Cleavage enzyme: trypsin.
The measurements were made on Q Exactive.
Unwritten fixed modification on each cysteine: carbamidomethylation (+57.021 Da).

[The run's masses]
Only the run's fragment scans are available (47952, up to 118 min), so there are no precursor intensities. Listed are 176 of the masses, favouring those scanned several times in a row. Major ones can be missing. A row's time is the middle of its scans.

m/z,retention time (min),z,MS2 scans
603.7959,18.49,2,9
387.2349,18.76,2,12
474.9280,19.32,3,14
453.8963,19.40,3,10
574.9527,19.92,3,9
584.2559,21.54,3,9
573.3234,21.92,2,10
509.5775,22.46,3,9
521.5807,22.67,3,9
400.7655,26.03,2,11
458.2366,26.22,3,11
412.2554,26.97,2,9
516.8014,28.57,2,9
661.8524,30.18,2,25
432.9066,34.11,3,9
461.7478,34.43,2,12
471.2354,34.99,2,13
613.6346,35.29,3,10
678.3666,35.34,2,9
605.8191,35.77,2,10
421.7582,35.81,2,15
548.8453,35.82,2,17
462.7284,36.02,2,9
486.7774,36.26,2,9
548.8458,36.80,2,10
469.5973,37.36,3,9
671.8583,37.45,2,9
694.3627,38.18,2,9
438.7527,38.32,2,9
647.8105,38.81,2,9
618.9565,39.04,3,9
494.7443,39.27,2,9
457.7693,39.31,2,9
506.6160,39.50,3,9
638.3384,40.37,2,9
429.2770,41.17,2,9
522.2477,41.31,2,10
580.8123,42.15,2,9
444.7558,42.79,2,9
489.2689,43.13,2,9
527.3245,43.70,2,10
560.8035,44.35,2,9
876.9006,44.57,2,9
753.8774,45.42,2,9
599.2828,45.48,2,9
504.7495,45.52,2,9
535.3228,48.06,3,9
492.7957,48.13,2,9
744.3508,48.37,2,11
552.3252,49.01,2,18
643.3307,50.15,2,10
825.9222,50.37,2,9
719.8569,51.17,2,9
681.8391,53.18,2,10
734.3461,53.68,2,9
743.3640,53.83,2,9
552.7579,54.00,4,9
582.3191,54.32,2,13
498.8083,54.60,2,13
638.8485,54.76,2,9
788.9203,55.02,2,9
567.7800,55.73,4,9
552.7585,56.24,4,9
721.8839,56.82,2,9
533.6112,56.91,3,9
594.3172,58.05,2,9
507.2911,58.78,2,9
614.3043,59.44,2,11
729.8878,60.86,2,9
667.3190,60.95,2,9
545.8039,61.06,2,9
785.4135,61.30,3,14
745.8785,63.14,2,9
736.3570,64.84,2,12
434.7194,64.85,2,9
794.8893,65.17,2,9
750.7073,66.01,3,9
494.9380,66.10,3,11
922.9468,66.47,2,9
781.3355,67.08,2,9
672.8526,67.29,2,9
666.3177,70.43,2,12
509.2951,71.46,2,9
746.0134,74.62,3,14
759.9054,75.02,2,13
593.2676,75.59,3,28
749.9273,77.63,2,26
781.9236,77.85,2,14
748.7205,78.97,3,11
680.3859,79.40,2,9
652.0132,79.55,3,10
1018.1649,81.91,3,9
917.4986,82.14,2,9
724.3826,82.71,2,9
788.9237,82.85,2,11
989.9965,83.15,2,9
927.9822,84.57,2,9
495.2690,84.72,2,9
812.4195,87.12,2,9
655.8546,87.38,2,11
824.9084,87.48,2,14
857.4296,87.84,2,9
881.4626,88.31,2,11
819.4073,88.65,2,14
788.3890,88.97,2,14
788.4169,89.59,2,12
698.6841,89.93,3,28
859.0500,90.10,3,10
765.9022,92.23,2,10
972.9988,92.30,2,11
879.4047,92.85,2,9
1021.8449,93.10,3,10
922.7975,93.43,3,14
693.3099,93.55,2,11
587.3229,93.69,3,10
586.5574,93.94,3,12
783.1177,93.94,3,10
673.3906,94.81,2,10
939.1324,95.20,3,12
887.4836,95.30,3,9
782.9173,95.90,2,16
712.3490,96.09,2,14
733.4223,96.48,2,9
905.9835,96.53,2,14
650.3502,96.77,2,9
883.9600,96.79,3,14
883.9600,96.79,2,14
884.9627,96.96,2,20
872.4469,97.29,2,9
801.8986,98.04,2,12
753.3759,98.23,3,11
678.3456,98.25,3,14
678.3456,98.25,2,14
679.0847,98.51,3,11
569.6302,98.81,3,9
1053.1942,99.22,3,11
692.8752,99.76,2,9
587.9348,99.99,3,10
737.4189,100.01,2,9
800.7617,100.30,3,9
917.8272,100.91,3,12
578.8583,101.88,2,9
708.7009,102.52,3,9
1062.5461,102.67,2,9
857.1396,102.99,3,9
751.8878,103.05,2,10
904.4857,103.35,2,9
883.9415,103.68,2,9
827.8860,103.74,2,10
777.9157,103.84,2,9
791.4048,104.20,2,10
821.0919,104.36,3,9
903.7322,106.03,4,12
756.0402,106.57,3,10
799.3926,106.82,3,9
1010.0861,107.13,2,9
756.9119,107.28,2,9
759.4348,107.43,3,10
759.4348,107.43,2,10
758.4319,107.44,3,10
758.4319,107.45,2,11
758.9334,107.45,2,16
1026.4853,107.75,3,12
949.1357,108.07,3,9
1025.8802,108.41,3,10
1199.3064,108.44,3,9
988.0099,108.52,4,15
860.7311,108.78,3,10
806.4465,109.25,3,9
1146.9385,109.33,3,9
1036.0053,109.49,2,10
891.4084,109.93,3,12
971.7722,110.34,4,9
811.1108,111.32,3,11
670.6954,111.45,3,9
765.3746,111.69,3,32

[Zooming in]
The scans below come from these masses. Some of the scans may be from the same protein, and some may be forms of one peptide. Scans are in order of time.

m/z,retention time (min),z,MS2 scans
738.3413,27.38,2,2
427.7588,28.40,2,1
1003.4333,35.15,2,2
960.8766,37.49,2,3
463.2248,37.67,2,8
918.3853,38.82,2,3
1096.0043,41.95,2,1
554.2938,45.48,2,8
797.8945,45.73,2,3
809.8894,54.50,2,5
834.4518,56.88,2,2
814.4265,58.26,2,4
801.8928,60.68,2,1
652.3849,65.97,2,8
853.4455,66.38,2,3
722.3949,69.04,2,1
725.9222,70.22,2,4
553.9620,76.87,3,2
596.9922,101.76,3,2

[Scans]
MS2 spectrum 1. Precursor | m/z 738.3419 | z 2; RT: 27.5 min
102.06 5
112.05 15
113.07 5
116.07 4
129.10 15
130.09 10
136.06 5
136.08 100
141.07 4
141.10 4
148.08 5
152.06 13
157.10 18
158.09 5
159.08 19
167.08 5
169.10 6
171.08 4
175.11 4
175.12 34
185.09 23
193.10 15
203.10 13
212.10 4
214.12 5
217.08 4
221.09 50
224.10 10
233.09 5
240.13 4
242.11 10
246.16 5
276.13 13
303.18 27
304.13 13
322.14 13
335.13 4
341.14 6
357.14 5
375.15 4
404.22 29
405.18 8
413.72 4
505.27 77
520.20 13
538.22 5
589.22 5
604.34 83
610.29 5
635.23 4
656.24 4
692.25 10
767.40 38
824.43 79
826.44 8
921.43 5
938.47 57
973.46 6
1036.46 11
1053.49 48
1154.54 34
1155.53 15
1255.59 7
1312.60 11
Top candidate: YGTTDNGYVTTGAR (confidence 99%)
Peak annotations: 136.08 is immonium Y; 141.07 is int(GT-18); 158.09 is y1-17; 159.08 is int(GT); 175.11 is int(TT-28); 175.12 is y1; 185.09 is int(TT-18); 193.10 is a2; 203.10 is int(TT); 217.08 is int(TD); 221.09 is b2; 246.16 is y2; 303.18 is y3; 304.13 is b3-18; 322.14 is b3; 335.13 is int(NGY); 375.15 is int(GTTD); 404.22 is y4; 405.18 is b4-18; 505.27 is y5; 520.20 is b5-18; 538.22 is b5; 604.34 is y6; 635.23 is b6-17; 692.25 is b7-17; 767.40 is y7; 824.43 is y8; 938.47 is y9; 1053.49 is y10; 1154.54 is y11; 1255.59 is y12; 1312.60 is y13

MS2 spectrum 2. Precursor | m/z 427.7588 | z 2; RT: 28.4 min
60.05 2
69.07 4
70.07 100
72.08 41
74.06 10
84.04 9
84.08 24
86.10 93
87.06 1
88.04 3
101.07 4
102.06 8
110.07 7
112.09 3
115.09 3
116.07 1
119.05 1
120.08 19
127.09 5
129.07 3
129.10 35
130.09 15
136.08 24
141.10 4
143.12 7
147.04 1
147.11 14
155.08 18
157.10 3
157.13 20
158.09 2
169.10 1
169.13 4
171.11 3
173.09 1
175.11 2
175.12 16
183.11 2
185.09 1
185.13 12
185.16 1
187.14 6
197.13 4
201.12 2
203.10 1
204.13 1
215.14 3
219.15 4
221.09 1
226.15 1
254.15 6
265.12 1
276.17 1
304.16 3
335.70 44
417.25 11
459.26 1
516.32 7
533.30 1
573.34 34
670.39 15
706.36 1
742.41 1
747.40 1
Top candidate: IAPGVIER (confidence 99%)
Peak annotations: 70.07 is immonium P; 72.08 is immonium V; 84.04 is immonium E-18; 86.10 is immonium L/I; 102.06 is immonium E; 112.09 is immonium R-17; 127.09 is int(PG-28); 129.10 is int(GV-28); 141.10 is int(AP-28); 155.08 is int(PG); 157.10 is int(GV); 157.13 is a2; 158.09 is y1-17; 169.10 is int(AP); 175.12 is y1; 185.13 is b2; 254.15 is int(PGV); 304.16 is y2; 335.70 is y6(2+); 417.25 is y3; 516.32 is y4; 573.34 is y5; 670.39 is y6

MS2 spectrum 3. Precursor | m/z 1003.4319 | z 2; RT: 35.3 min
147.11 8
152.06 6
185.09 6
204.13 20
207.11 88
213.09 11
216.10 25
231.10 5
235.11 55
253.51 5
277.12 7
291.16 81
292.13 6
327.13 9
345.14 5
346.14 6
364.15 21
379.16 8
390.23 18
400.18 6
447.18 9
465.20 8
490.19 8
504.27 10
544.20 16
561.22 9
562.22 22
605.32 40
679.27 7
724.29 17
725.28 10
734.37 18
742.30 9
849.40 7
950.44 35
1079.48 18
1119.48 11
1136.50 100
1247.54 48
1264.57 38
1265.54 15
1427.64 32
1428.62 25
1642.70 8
Top candidate: SFETNYQGETDETNVSGK (confidence 99%)
Peak annotations: 147.11 is y1; 204.13 is y2; 207.11 is a2; 213.09 is int(ET-18); 216.10 is int(TN); 231.10 is int(ET); 235.11 is b2; 277.12 is int(FE); 291.16 is y3; 292.13 is int(YQ); 327.13 is int(ETN-18); 345.14 is int(ETN); 346.14 is b3-18; 364.15 is b3; 379.16 is int(TNY); 390.23 is y4; 447.18 is b4-18; 465.20 is b4; 504.27 is y5; 561.22 is b5-18; 562.22 is b5-17; 605.32 is y6; 724.29 is b6-18; 725.28 is b6-17; 734.37 is y7; 742.30 is b6; 849.40 is y8; 950.44 is y9; 1079.48 is y10; 1119.48 is y11-17; 1136.50 is y11; 1247.54 is y12-17; 1264.57 is y12; 1427.64 is y13; 1642.70 is y15

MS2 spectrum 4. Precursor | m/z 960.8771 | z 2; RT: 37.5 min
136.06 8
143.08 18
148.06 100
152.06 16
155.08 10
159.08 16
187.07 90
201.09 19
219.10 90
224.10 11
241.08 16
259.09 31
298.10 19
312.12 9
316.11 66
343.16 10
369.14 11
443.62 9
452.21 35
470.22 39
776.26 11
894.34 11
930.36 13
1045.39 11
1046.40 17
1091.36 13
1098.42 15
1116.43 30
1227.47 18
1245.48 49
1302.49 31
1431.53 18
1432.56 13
Top candidate: GPSVESEEDDAEGEEAAAE (confidence 99%)
Peak annotations: 143.08 is int(AA); 148.06 is y1; 155.08 is b2; 159.08 is int(DA-28); 187.07 is int(DA); 201.09 is y2-18; 219.10 is y2; 224.10 is b3-18; 241.08 is int(EE-18); 259.09 is int(EE); 298.10 is int(DAE-18); 316.11 is int(DAE); 343.16 is y4-18; 452.21 is b5-18; 470.22 is b5; 930.36 is b9; 1045.39 is b10; 1098.42 is b11-18; 1116.43 is b11; 1227.47 is b12-18; 1245.48 is b12; 1302.49 is b13; 1431.53 is b14

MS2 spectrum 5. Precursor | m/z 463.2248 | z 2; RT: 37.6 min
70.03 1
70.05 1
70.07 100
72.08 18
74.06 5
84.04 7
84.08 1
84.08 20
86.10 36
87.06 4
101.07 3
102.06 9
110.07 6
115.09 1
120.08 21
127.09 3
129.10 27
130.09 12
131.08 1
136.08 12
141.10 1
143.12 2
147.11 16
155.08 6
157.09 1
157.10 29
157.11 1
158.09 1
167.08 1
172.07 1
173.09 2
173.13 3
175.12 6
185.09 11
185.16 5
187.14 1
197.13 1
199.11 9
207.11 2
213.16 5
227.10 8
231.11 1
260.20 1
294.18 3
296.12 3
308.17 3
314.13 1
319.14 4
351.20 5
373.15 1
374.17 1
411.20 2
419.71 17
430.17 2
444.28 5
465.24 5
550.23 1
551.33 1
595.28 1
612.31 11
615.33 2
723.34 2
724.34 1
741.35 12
Top candidate: SPEFNGFK (confidence 99%)
Peak annotations: 70.07 is immonium P; 84.04 is immonium E-18; 84.08 is immonium K-17; 87.06 is immonium N; 102.06 is immonium E; 120.08 is immonium F; 129.10 is y1-18; 130.09 is y1-17; 147.11 is y1; 157.10 is a2; 167.08 is b2-18; 172.07 is int(NG); 185.09 is b2; 199.11 is int(PE-28); 227.10 is int(PE); 294.18 is y2; 296.12 is b3-18; 314.13 is b3; 319.14 is int(FNG); 351.20 is y3; 374.17 is int(PEF); 411.20 is y7-17(2+); 419.71 is y7(2+); 465.24 is y4; 595.28 is y5-17; 612.31 is y5; 723.34 is y6-18; 741.35 is y6

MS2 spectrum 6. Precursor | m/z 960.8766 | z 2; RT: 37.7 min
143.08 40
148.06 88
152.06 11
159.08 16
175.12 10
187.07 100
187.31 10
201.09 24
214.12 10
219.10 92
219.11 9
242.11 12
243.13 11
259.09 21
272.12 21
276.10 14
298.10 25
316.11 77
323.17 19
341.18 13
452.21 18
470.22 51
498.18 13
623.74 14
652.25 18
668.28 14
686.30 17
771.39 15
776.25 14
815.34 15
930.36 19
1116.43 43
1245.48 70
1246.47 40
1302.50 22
The same precursor as scan 4 and at about the same time. The peaks in common include scan 4's b5, b9, b11, b12, b13, y1 and y2.
Top candidate: GPSVESEEDDAEGEEAAAE (confidence 99%)
Peak annotations: 143.08 is int(AA); 148.06 is y1; 159.08 is int(DA-28); 187.07 is int(DA); 201.09 is y2-18; 214.12 is a3; 219.10 is y2; 242.11 is b3; 259.09 is int(EE); 272.12 is y3-18; 298.10 is int(DAE-18); 316.11 is int(DAE); 323.17 is b4-18; 341.18 is b4; 452.21 is b5-18; 470.22 is b5; 668.28 is b7-18; 686.30 is b7; 815.34 is b8; 930.36 is b9; 1116.43 is b11; 1245.48 is b12; 1302.50 is b13

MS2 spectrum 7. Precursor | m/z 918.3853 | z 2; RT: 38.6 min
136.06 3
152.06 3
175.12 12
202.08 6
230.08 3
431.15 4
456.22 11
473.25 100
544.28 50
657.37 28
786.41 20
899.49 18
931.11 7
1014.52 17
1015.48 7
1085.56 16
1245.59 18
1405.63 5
Top candidate: SNDNCCADLELAPSNR (confidence 99%)
Peak annotations: 175.12 is y1; 202.08 is b2; 230.08 is int(ND); 431.15 is b4; 456.22 is y4-17; 473.25 is y4; 544.28 is y5; 657.37 is y6; 786.41 is y7; 899.49 is y8; 1014.52 is y9; 1085.56 is y10; 1245.59 is y11; 1405.63 is y12

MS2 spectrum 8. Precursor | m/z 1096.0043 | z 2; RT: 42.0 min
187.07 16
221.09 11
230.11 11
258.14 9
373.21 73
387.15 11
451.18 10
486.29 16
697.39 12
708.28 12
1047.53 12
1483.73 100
Top candidate: YGETQEPSSDPATNEVLPEK (confidence 90%)
Peak annotations: 187.07 is int(GE); 221.09 is b2; 230.11 is int(TQ); 258.14 is y2-18; 373.21 is y3; 387.15 is int(PSSD); 451.18 is b4; 486.29 is y4; 697.39 is y6-17; 708.28 is b6; 1483.73 is y14

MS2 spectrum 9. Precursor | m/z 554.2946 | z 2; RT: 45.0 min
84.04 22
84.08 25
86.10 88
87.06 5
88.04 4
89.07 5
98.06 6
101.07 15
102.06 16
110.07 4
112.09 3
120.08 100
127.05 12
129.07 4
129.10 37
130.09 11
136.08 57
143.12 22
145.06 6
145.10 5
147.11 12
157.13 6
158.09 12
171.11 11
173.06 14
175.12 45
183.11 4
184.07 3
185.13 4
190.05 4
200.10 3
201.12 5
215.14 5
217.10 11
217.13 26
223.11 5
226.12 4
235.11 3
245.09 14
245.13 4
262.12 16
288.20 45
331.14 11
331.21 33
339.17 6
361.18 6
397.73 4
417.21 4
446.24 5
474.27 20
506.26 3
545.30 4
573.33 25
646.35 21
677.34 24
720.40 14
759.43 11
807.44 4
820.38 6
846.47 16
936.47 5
Top candidate: FNSLTVDGVR (confidence 99%)
Peak annotations: 86.10 is immonium L/I; 87.06 is immonium N; 88.04 is immonium D; 112.09 is immonium R-17; 120.08 is immonium F; 145.06 is int(DG-28); 158.09 is y1-17; 173.06 is int(DG); 175.12 is y1; 183.11 is int(SL-18); 201.12 is int(SL); 215.14 is int(LT); 245.09 is b2-17; 262.12 is b2; 331.14 is b3-18; 331.21 is y3; 446.24 is y4; 545.30 is y5; 646.35 is y6; 759.43 is y7; 846.47 is y8

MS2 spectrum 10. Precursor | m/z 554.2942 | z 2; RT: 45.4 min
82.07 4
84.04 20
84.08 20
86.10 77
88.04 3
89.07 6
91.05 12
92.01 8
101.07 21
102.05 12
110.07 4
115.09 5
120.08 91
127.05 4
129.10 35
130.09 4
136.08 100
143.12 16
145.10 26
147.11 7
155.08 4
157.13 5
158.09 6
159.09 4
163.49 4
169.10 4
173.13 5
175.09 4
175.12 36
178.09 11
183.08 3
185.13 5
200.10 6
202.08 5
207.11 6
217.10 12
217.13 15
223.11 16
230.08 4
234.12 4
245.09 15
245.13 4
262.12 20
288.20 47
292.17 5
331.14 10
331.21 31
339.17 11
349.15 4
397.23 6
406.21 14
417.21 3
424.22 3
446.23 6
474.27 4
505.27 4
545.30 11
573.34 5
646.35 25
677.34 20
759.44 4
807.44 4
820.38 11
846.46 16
The same precursor as scan 9 and at about the same time. The peaks in common include that scan's b2, y1, y3, y4, y5, y6, y7 and y8.
Top candidate: FNSLTVDGVR (confidence 99%)
Peak annotations: 86.10 is immonium L/I; 88.04 is immonium D; 120.08 is immonium F; 158.09 is y1-17; 175.12 is y1; 234.12 is a2; 245.09 is b2-17; 262.12 is b2; 331.14 is b3-18; 331.21 is y3; 349.15 is b3; 446.23 is y4; 545.30 is y5; 646.35 is y6; 759.44 is y7; 846.46 is y8

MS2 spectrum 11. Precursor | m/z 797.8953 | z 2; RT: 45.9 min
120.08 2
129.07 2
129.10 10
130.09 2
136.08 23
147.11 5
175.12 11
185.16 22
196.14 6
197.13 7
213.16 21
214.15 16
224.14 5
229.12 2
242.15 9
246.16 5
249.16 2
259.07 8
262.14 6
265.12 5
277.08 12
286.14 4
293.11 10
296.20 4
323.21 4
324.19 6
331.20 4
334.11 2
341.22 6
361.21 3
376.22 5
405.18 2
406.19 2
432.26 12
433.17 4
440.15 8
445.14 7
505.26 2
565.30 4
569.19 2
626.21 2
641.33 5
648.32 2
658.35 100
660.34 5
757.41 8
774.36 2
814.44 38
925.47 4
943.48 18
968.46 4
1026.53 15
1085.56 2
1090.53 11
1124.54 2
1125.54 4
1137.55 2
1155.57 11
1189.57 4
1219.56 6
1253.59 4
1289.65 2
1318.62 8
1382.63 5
Top candidate: VLYEM[Oxidation]EGVPESVAR (confidence 99%)
Peak annotations: 136.08 is immonium Y; 175.12 is y1; 185.16 is a2; 197.13 is int(VP); 213.16 is b2; 246.16 is y2; 259.07 is int(EM[Oxidation]-18); 265.12 is int(YE-28); 277.08 is int(EM[Oxidation]); 286.14 is int(EGV); 293.11 is int(YE); 334.11 is int(M[Oxidation]EG); 376.22 is b3; 432.26 is y4; 433.17 is int(M[Oxidation]EGV); 440.15 is int(YEM[Oxidation]); 505.26 is b4; 569.19 is int(YEM[Oxidation]E); 641.33 is y6-17; 658.35 is y6; 757.41 is y7; 814.44 is y8; 925.47 is y9-18; 943.48 is y9; 1090.53 is y10; 1155.57 is y11-64; 1219.56 is y11; 1318.62 is y12-64; 1382.63 is y12

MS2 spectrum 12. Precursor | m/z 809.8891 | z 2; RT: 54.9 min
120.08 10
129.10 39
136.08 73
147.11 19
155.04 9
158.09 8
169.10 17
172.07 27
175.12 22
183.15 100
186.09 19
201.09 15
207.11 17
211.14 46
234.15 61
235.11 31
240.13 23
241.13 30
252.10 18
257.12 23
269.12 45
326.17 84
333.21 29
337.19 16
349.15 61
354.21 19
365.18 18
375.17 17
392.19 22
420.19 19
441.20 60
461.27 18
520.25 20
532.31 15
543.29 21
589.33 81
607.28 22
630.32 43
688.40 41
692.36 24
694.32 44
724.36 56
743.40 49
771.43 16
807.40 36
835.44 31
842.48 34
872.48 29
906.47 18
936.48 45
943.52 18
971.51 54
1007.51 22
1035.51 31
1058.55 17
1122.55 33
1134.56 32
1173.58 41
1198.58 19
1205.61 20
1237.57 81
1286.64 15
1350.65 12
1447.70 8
Top candidate: GNPLDDATM[Oxidation]VGAQVSK (confidence 99%)
Peak annotations: 129.10 is y1-18; 147.11 is y1; 155.04 is b2-17; 172.07 is b2; 234.15 is y2; 241.13 is a3; 252.10 is b3-17; 257.12 is int(GAQ); 269.12 is b3; 326.17 is int(PLD); 333.21 is y3; 365.18 is b4-17; 375.17 is int(M[Oxidation]VGA); 441.20 is int(PLDD); 461.27 is y4; 532.31 is y5; 589.33 is y6; 688.40 is y7; 692.36 is y14-64(2+); 724.36 is y14(2+); 771.43 is y8-64; 835.44 is y8; 872.48 is y9-64; 936.48 is y9; 943.52 is y10-64; 1007.51 is y10; 1058.55 is y11-64; 1122.55 is y11; 1173.58 is y12-64; 1237.57 is y12; 1350.65 is y13; 1447.70 is y14

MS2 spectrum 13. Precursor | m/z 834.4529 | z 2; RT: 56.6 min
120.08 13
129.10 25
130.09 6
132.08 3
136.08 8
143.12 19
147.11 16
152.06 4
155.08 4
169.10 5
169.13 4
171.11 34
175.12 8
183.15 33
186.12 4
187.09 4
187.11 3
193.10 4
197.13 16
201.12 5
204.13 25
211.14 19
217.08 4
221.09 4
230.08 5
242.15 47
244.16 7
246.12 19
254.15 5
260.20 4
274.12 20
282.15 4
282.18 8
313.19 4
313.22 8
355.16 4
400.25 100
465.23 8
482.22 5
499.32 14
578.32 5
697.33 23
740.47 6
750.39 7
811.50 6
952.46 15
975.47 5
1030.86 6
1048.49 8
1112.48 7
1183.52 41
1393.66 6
Top candidate: GLAVDNTGEAIQVPVGK (confidence 99%)
Peak annotations: 129.10 is y1-18; 130.09 is y1-17; 143.12 is a2; 147.11 is y1; 169.13 is int(VP-28); 171.11 is b2; 186.12 is y2-18; 187.11 is y2-17; 197.13 is int(VP); 204.13 is y2; 230.08 is int(DN); 242.15 is b3; 254.15 is int(PVG); 313.19 is int(AIQ); 400.25 is y4; 499.32 is y5; 740.47 is y7; 811.50 is y8

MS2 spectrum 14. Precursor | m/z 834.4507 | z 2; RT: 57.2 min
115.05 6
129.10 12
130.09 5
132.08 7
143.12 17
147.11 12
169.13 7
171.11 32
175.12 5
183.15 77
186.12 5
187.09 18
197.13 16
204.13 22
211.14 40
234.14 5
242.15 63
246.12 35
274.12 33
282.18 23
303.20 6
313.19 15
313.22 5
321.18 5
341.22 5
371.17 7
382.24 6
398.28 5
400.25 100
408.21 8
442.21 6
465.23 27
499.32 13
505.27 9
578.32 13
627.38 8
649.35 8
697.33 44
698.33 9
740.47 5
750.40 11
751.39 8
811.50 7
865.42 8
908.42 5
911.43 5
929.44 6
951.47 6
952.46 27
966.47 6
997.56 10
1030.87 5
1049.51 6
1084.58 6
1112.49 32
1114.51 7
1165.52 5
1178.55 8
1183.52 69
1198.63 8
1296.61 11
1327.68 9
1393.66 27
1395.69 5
Same precursor as scan 13. Recurring here: scan 13's b2, b3, y1, y2, y4, y5, y7 and y8.
Top candidate: GLAVDNTGEAIQVPVGK (confidence 99%)
Peak annotations: 129.10 is y1-18; 130.09 is y1-17; 143.12 is a2; 147.11 is y1; 171.11 is b2; 186.12 is y2-18; 204.13 is y2; 242.15 is b3; 303.20 is y3; 313.19 is int(AIQ); 313.22 is a4; 341.22 is b4; 382.24 is y4-18; 400.25 is y4; 499.32 is y5; 627.38 is y6; 740.47 is y7; 811.50 is y8; 997.56 is y10; 1327.68 is y13

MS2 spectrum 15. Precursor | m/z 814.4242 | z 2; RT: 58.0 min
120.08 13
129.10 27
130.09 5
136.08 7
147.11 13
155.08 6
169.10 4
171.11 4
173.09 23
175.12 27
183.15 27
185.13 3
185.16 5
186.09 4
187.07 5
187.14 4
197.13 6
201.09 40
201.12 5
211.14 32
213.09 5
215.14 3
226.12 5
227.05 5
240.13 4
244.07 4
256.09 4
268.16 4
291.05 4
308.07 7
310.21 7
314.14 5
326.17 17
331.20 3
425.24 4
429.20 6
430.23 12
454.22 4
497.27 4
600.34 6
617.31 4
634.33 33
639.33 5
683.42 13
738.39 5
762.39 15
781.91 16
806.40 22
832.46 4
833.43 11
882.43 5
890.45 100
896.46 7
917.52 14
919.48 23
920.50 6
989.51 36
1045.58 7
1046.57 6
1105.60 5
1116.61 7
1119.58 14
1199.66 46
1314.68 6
Top candidate: AEIDPLVGAQPYQAR (confidence 99%)
Peak annotations: 136.08 is immonium Y; 173.09 is a2; 175.12 is y1; 183.15 is int(PL-28); 201.09 is b2; 211.14 is int(PL); 213.09 is int(DP); 226.12 is int(QP); 310.21 is int(PLV); 326.17 is int(IDP); 425.24 is int(DPLV); 429.20 is b4; 600.34 is y11(2+); 617.31 is y5-17; 634.33 is y5; 639.33 is b6; 738.39 is b7; 762.39 is y6; 833.43 is y7; 890.45 is y8; 989.51 is y9; 1199.66 is y11; 1314.68 is y12

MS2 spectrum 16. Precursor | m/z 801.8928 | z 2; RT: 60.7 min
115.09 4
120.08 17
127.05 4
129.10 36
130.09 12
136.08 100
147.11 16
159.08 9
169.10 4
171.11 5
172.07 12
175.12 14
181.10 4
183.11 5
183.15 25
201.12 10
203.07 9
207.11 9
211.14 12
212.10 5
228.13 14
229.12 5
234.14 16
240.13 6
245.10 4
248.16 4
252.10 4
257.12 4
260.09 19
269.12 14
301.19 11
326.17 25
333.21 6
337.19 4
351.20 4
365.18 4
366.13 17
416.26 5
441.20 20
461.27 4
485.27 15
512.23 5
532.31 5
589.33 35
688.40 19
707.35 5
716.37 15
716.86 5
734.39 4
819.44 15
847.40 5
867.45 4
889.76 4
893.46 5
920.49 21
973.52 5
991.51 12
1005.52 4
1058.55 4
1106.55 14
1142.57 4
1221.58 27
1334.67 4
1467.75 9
Against scan 12, the neutral mass is about 15.99 Da lighter. Recurring here: that scan's b3, y1, y2, y3, y4, y5, y6 and y7. Moved by the same mass: scan 12's y8 to 819.44, y9 to 920.49, y10 to 991.51, y11 to 1106.55, y12 to 1221.58.
Top candidate: GNPLDDATMVGAQVSK (confidence 99%)
Peak annotations: 129.10 is y1-18; 130.09 is y1-17; 147.11 is y1; 172.07 is b2; 228.13 is int(VGA); 234.14 is y2; 252.10 is b3-17; 257.12 is int(GAQ); 269.12 is b3; 326.17 is int(PLD); 333.21 is y3; 365.18 is b4-17; 441.20 is int(PLDD); 461.27 is y4; 512.23 is int(PLDDA); 532.31 is y5; 589.33 is y6; 688.40 is y7; 707.35 is y14-18(2+); 716.37 is y14(2+); 819.44 is y8; 920.49 is y9; 973.52 is y10-18; 991.51 is y10; 1106.55 is y11; 1221.58 is y12; 1334.67 is y13

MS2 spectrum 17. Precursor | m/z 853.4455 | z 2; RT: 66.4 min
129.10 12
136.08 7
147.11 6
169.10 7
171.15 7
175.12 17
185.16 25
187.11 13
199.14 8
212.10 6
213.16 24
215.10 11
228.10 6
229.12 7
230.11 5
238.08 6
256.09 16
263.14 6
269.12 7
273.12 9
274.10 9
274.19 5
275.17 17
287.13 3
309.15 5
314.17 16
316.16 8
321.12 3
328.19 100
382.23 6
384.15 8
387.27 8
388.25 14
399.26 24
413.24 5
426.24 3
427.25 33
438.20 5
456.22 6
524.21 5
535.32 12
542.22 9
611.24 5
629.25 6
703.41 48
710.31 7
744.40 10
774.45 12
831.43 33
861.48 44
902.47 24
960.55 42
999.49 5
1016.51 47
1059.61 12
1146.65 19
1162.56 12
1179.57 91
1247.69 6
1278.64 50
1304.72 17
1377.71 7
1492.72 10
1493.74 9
Top candidate: DGTQGTSVVSAPAFLGAK (confidence 99%)
Peak annotations: 129.10 is y1-18; 147.11 is y1; 256.09 is b3-18; 269.12 is int(GTQ-18); 274.10 is b3; 275.17 is y3; 287.13 is int(GTQ); 316.16 is int(PAF); 384.15 is b4-18; 388.25 is y4; 535.32 is y5; 542.22 is b6-18; 629.25 is b7-18; 703.41 is y7; 774.45 is y8; 861.48 is y9; 960.55 is y10; 1059.61 is y11; 1146.65 is y12; 1247.69 is y13; 1304.72 is y14

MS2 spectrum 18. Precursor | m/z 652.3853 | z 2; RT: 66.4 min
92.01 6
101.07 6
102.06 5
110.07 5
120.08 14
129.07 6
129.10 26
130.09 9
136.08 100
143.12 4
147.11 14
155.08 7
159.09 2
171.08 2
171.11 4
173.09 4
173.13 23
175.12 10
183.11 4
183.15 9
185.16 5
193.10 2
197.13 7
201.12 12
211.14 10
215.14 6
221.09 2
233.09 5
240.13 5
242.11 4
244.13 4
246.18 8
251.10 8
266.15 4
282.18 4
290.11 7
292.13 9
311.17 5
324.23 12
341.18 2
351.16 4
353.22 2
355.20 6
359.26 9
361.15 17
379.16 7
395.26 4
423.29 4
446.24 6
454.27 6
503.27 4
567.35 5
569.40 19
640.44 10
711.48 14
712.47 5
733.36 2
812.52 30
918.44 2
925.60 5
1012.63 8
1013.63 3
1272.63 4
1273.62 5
Top candidate: AGYSITAAPIIVK (confidence 99%)
Peak annotations: 101.07 is a2; 129.07 is b2; 129.10 is y1-18; 130.09 is y1-17; 136.08 is immonium Y; 147.11 is y1; 155.08 is int(TA-18); 173.09 is int(TA); 173.13 is int(SI-28); 183.11 is int(SI-18); 183.15 is int(PI-28); 193.10 is int(GY-28); 197.13 is int(IT-18); 201.12 is int(SI); 211.14 is int(PI); 215.14 is int(IT); 221.09 is int(GY); 233.09 is int(YS-18); 240.13 is int(AAP); 244.13 is int(TAA); 246.18 is y2; 251.10 is int(YS); 282.18 is int(API); 292.13 is b3; 324.23 is int(PII); 341.18 is int(TAAP); 351.16 is a4; 353.22 is int(AAPI); 359.26 is y3; 361.15 is b4-18; 379.16 is b4; 395.26 is int(APII); 423.29 is int(PIIV); 569.40 is y5; 640.44 is y6; 711.48 is y7; 812.52 is y8; 925.60 is y9; 1012.63 is y10

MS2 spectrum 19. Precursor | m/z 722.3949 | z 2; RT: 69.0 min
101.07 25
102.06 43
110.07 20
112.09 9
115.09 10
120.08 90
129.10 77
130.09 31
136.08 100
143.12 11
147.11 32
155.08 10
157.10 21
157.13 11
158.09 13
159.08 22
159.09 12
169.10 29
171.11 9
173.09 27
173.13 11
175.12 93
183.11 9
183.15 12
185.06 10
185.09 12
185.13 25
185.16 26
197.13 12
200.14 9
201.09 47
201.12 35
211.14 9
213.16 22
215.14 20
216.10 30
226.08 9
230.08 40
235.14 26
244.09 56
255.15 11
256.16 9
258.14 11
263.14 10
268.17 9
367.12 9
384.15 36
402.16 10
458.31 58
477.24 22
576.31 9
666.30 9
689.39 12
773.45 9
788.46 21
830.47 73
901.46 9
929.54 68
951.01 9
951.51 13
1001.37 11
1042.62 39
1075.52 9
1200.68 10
Top candidate: NEGTIVGVTDGIIR (confidence 99%)
Peak annotations: 102.06 is immonium E; 112.09 is immonium R-17; 158.09 is y1-17; 175.12 is y1; 216.10 is a2; 226.08 is b2-18; 244.09 is b2; 256.16 is int(VGV); 258.14 is int(GVT); 384.15 is b4-18; 402.16 is b4; 458.31 is y4; 773.45 is y7; 830.47 is y8; 929.54 is y9; 1042.62 is y10; 1200.68 is y12

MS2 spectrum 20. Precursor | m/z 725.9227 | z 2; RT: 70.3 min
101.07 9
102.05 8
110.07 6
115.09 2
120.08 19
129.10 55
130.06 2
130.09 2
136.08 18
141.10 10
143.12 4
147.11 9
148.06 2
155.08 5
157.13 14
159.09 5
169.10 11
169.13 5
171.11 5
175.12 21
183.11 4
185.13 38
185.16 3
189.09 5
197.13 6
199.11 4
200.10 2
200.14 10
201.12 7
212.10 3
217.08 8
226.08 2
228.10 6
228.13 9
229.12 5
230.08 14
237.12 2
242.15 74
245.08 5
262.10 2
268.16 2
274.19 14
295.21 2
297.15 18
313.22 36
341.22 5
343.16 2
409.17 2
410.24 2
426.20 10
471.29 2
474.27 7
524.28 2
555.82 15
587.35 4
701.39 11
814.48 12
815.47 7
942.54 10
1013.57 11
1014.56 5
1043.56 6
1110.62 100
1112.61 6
Top candidate: LAGVPAQINIAEVR (confidence 99%)
Peak annotations: 101.07 is immonium Q; 102.05 is immonium E; 141.10 is int(PA-28); 157.13 is a2; 169.10 is int(PA); 169.13 is int(VP-28); 175.12 is y1; 185.13 is b2; 197.13 is int(VP); 200.10 is int(AQ); 200.14 is int(IN-28); 201.12 is int(EV-28); 228.13 is int(IN); 229.12 is int(EV); 242.15 is b3; 268.16 is int(VPA); 274.19 is y2; 297.15 is int(PAQ); 313.22 is a4; 341.22 is b4; 410.24 is int(PAQI); 474.27 is y4; 524.28 is int(PAQIN); 555.82 is y10(2+); 587.35 is y5; 701.39 is y6; 814.48 is y7; 942.54 is y8; 1013.57 is y9; 1110.62 is y10

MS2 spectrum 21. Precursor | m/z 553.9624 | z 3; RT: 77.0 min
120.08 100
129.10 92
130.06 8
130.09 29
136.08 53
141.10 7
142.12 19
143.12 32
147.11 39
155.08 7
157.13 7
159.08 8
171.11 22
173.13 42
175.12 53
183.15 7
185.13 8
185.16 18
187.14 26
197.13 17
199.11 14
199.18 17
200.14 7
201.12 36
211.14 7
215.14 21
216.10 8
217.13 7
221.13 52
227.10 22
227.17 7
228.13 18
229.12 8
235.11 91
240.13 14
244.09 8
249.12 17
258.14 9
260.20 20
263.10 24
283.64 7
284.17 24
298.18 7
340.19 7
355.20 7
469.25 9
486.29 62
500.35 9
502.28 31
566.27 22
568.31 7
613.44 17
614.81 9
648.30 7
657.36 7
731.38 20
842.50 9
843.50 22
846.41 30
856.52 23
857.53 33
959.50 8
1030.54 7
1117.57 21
Top candidate: ITTVQSAIDYVNAHK (confidence 99%)
Peak annotations: 129.10 is y1-18; 130.09 is y1-17; 136.08 is immonium Y; 147.11 is y1; 187.14 is a2; 197.13 is b2-18; 215.14 is b2; 284.17 is y2; 298.18 is b3-18; 469.25 is y4; 568.31 is y5; 614.81 is y11-17(2+); 731.38 is y6; 846.41 is y7; 959.50 is y8; 1030.54 is y9; 1117.57 is y10

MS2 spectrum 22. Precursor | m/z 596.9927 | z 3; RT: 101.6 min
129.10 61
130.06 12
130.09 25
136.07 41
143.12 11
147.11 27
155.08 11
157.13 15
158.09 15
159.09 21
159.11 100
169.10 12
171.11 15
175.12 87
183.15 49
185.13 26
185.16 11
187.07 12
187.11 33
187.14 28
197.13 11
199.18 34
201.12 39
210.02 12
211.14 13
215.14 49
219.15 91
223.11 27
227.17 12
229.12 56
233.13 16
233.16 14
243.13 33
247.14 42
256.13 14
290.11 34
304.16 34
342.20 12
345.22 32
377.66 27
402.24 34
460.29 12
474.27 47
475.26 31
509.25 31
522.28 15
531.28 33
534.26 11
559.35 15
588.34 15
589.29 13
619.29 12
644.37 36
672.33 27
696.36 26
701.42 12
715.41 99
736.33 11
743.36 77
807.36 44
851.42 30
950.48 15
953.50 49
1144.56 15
Top candidate: FVVELIAPIAM[Oxidation]DEGLR (confidence 99%)
Peak annotations: 158.09 is y1-17; 175.12 is y1; 219.15 is a2; 247.14 is b2; 342.20 is int(VEL); 345.22 is y3; 474.27 is y4; 475.26 is b4; 509.25 is y9(2+); 588.34 is b5; 589.29 is y5; 672.33 is y6-64; 701.42 is b6; 736.33 is y6; 743.36 is y7-64; 807.36 is y7; 953.50 is y9-64

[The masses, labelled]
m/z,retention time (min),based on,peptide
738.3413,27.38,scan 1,YGTTDNGYVTTGAR
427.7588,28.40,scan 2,IAPGVIER
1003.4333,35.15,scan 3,SFETNYQGETDETNVSGK
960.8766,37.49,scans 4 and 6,GPSVESEEDDAEGEEAAAE
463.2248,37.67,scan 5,SPEFNGFK
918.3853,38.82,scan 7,SNDNCCADLELAPSNR
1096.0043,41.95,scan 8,YGETQEPSSDPATNEVLPEK
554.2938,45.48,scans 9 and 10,FNSLTVDGVR
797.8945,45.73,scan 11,VLYEM[Oxidation]EGVPESVAR
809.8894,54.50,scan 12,GNPLDDATM[Oxidation]VGAQVSK
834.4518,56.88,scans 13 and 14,GLAVDNTGEAIQVPVGK
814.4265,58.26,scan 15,AEIDPLVGAQPYQAR
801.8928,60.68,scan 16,GNPLDDATMVGAQVSK
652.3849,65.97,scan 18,AGYSITAAPIIVK
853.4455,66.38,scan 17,DGTQGTSVVSAPAFLGAK
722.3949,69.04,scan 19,NEGTIVGVTDGIIR
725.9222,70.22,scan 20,LAGVPAQINIAEVR
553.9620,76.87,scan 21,ITTVQSAIDYVNAHK
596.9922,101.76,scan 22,FVVELIAPIAM[Oxidation]DEGLR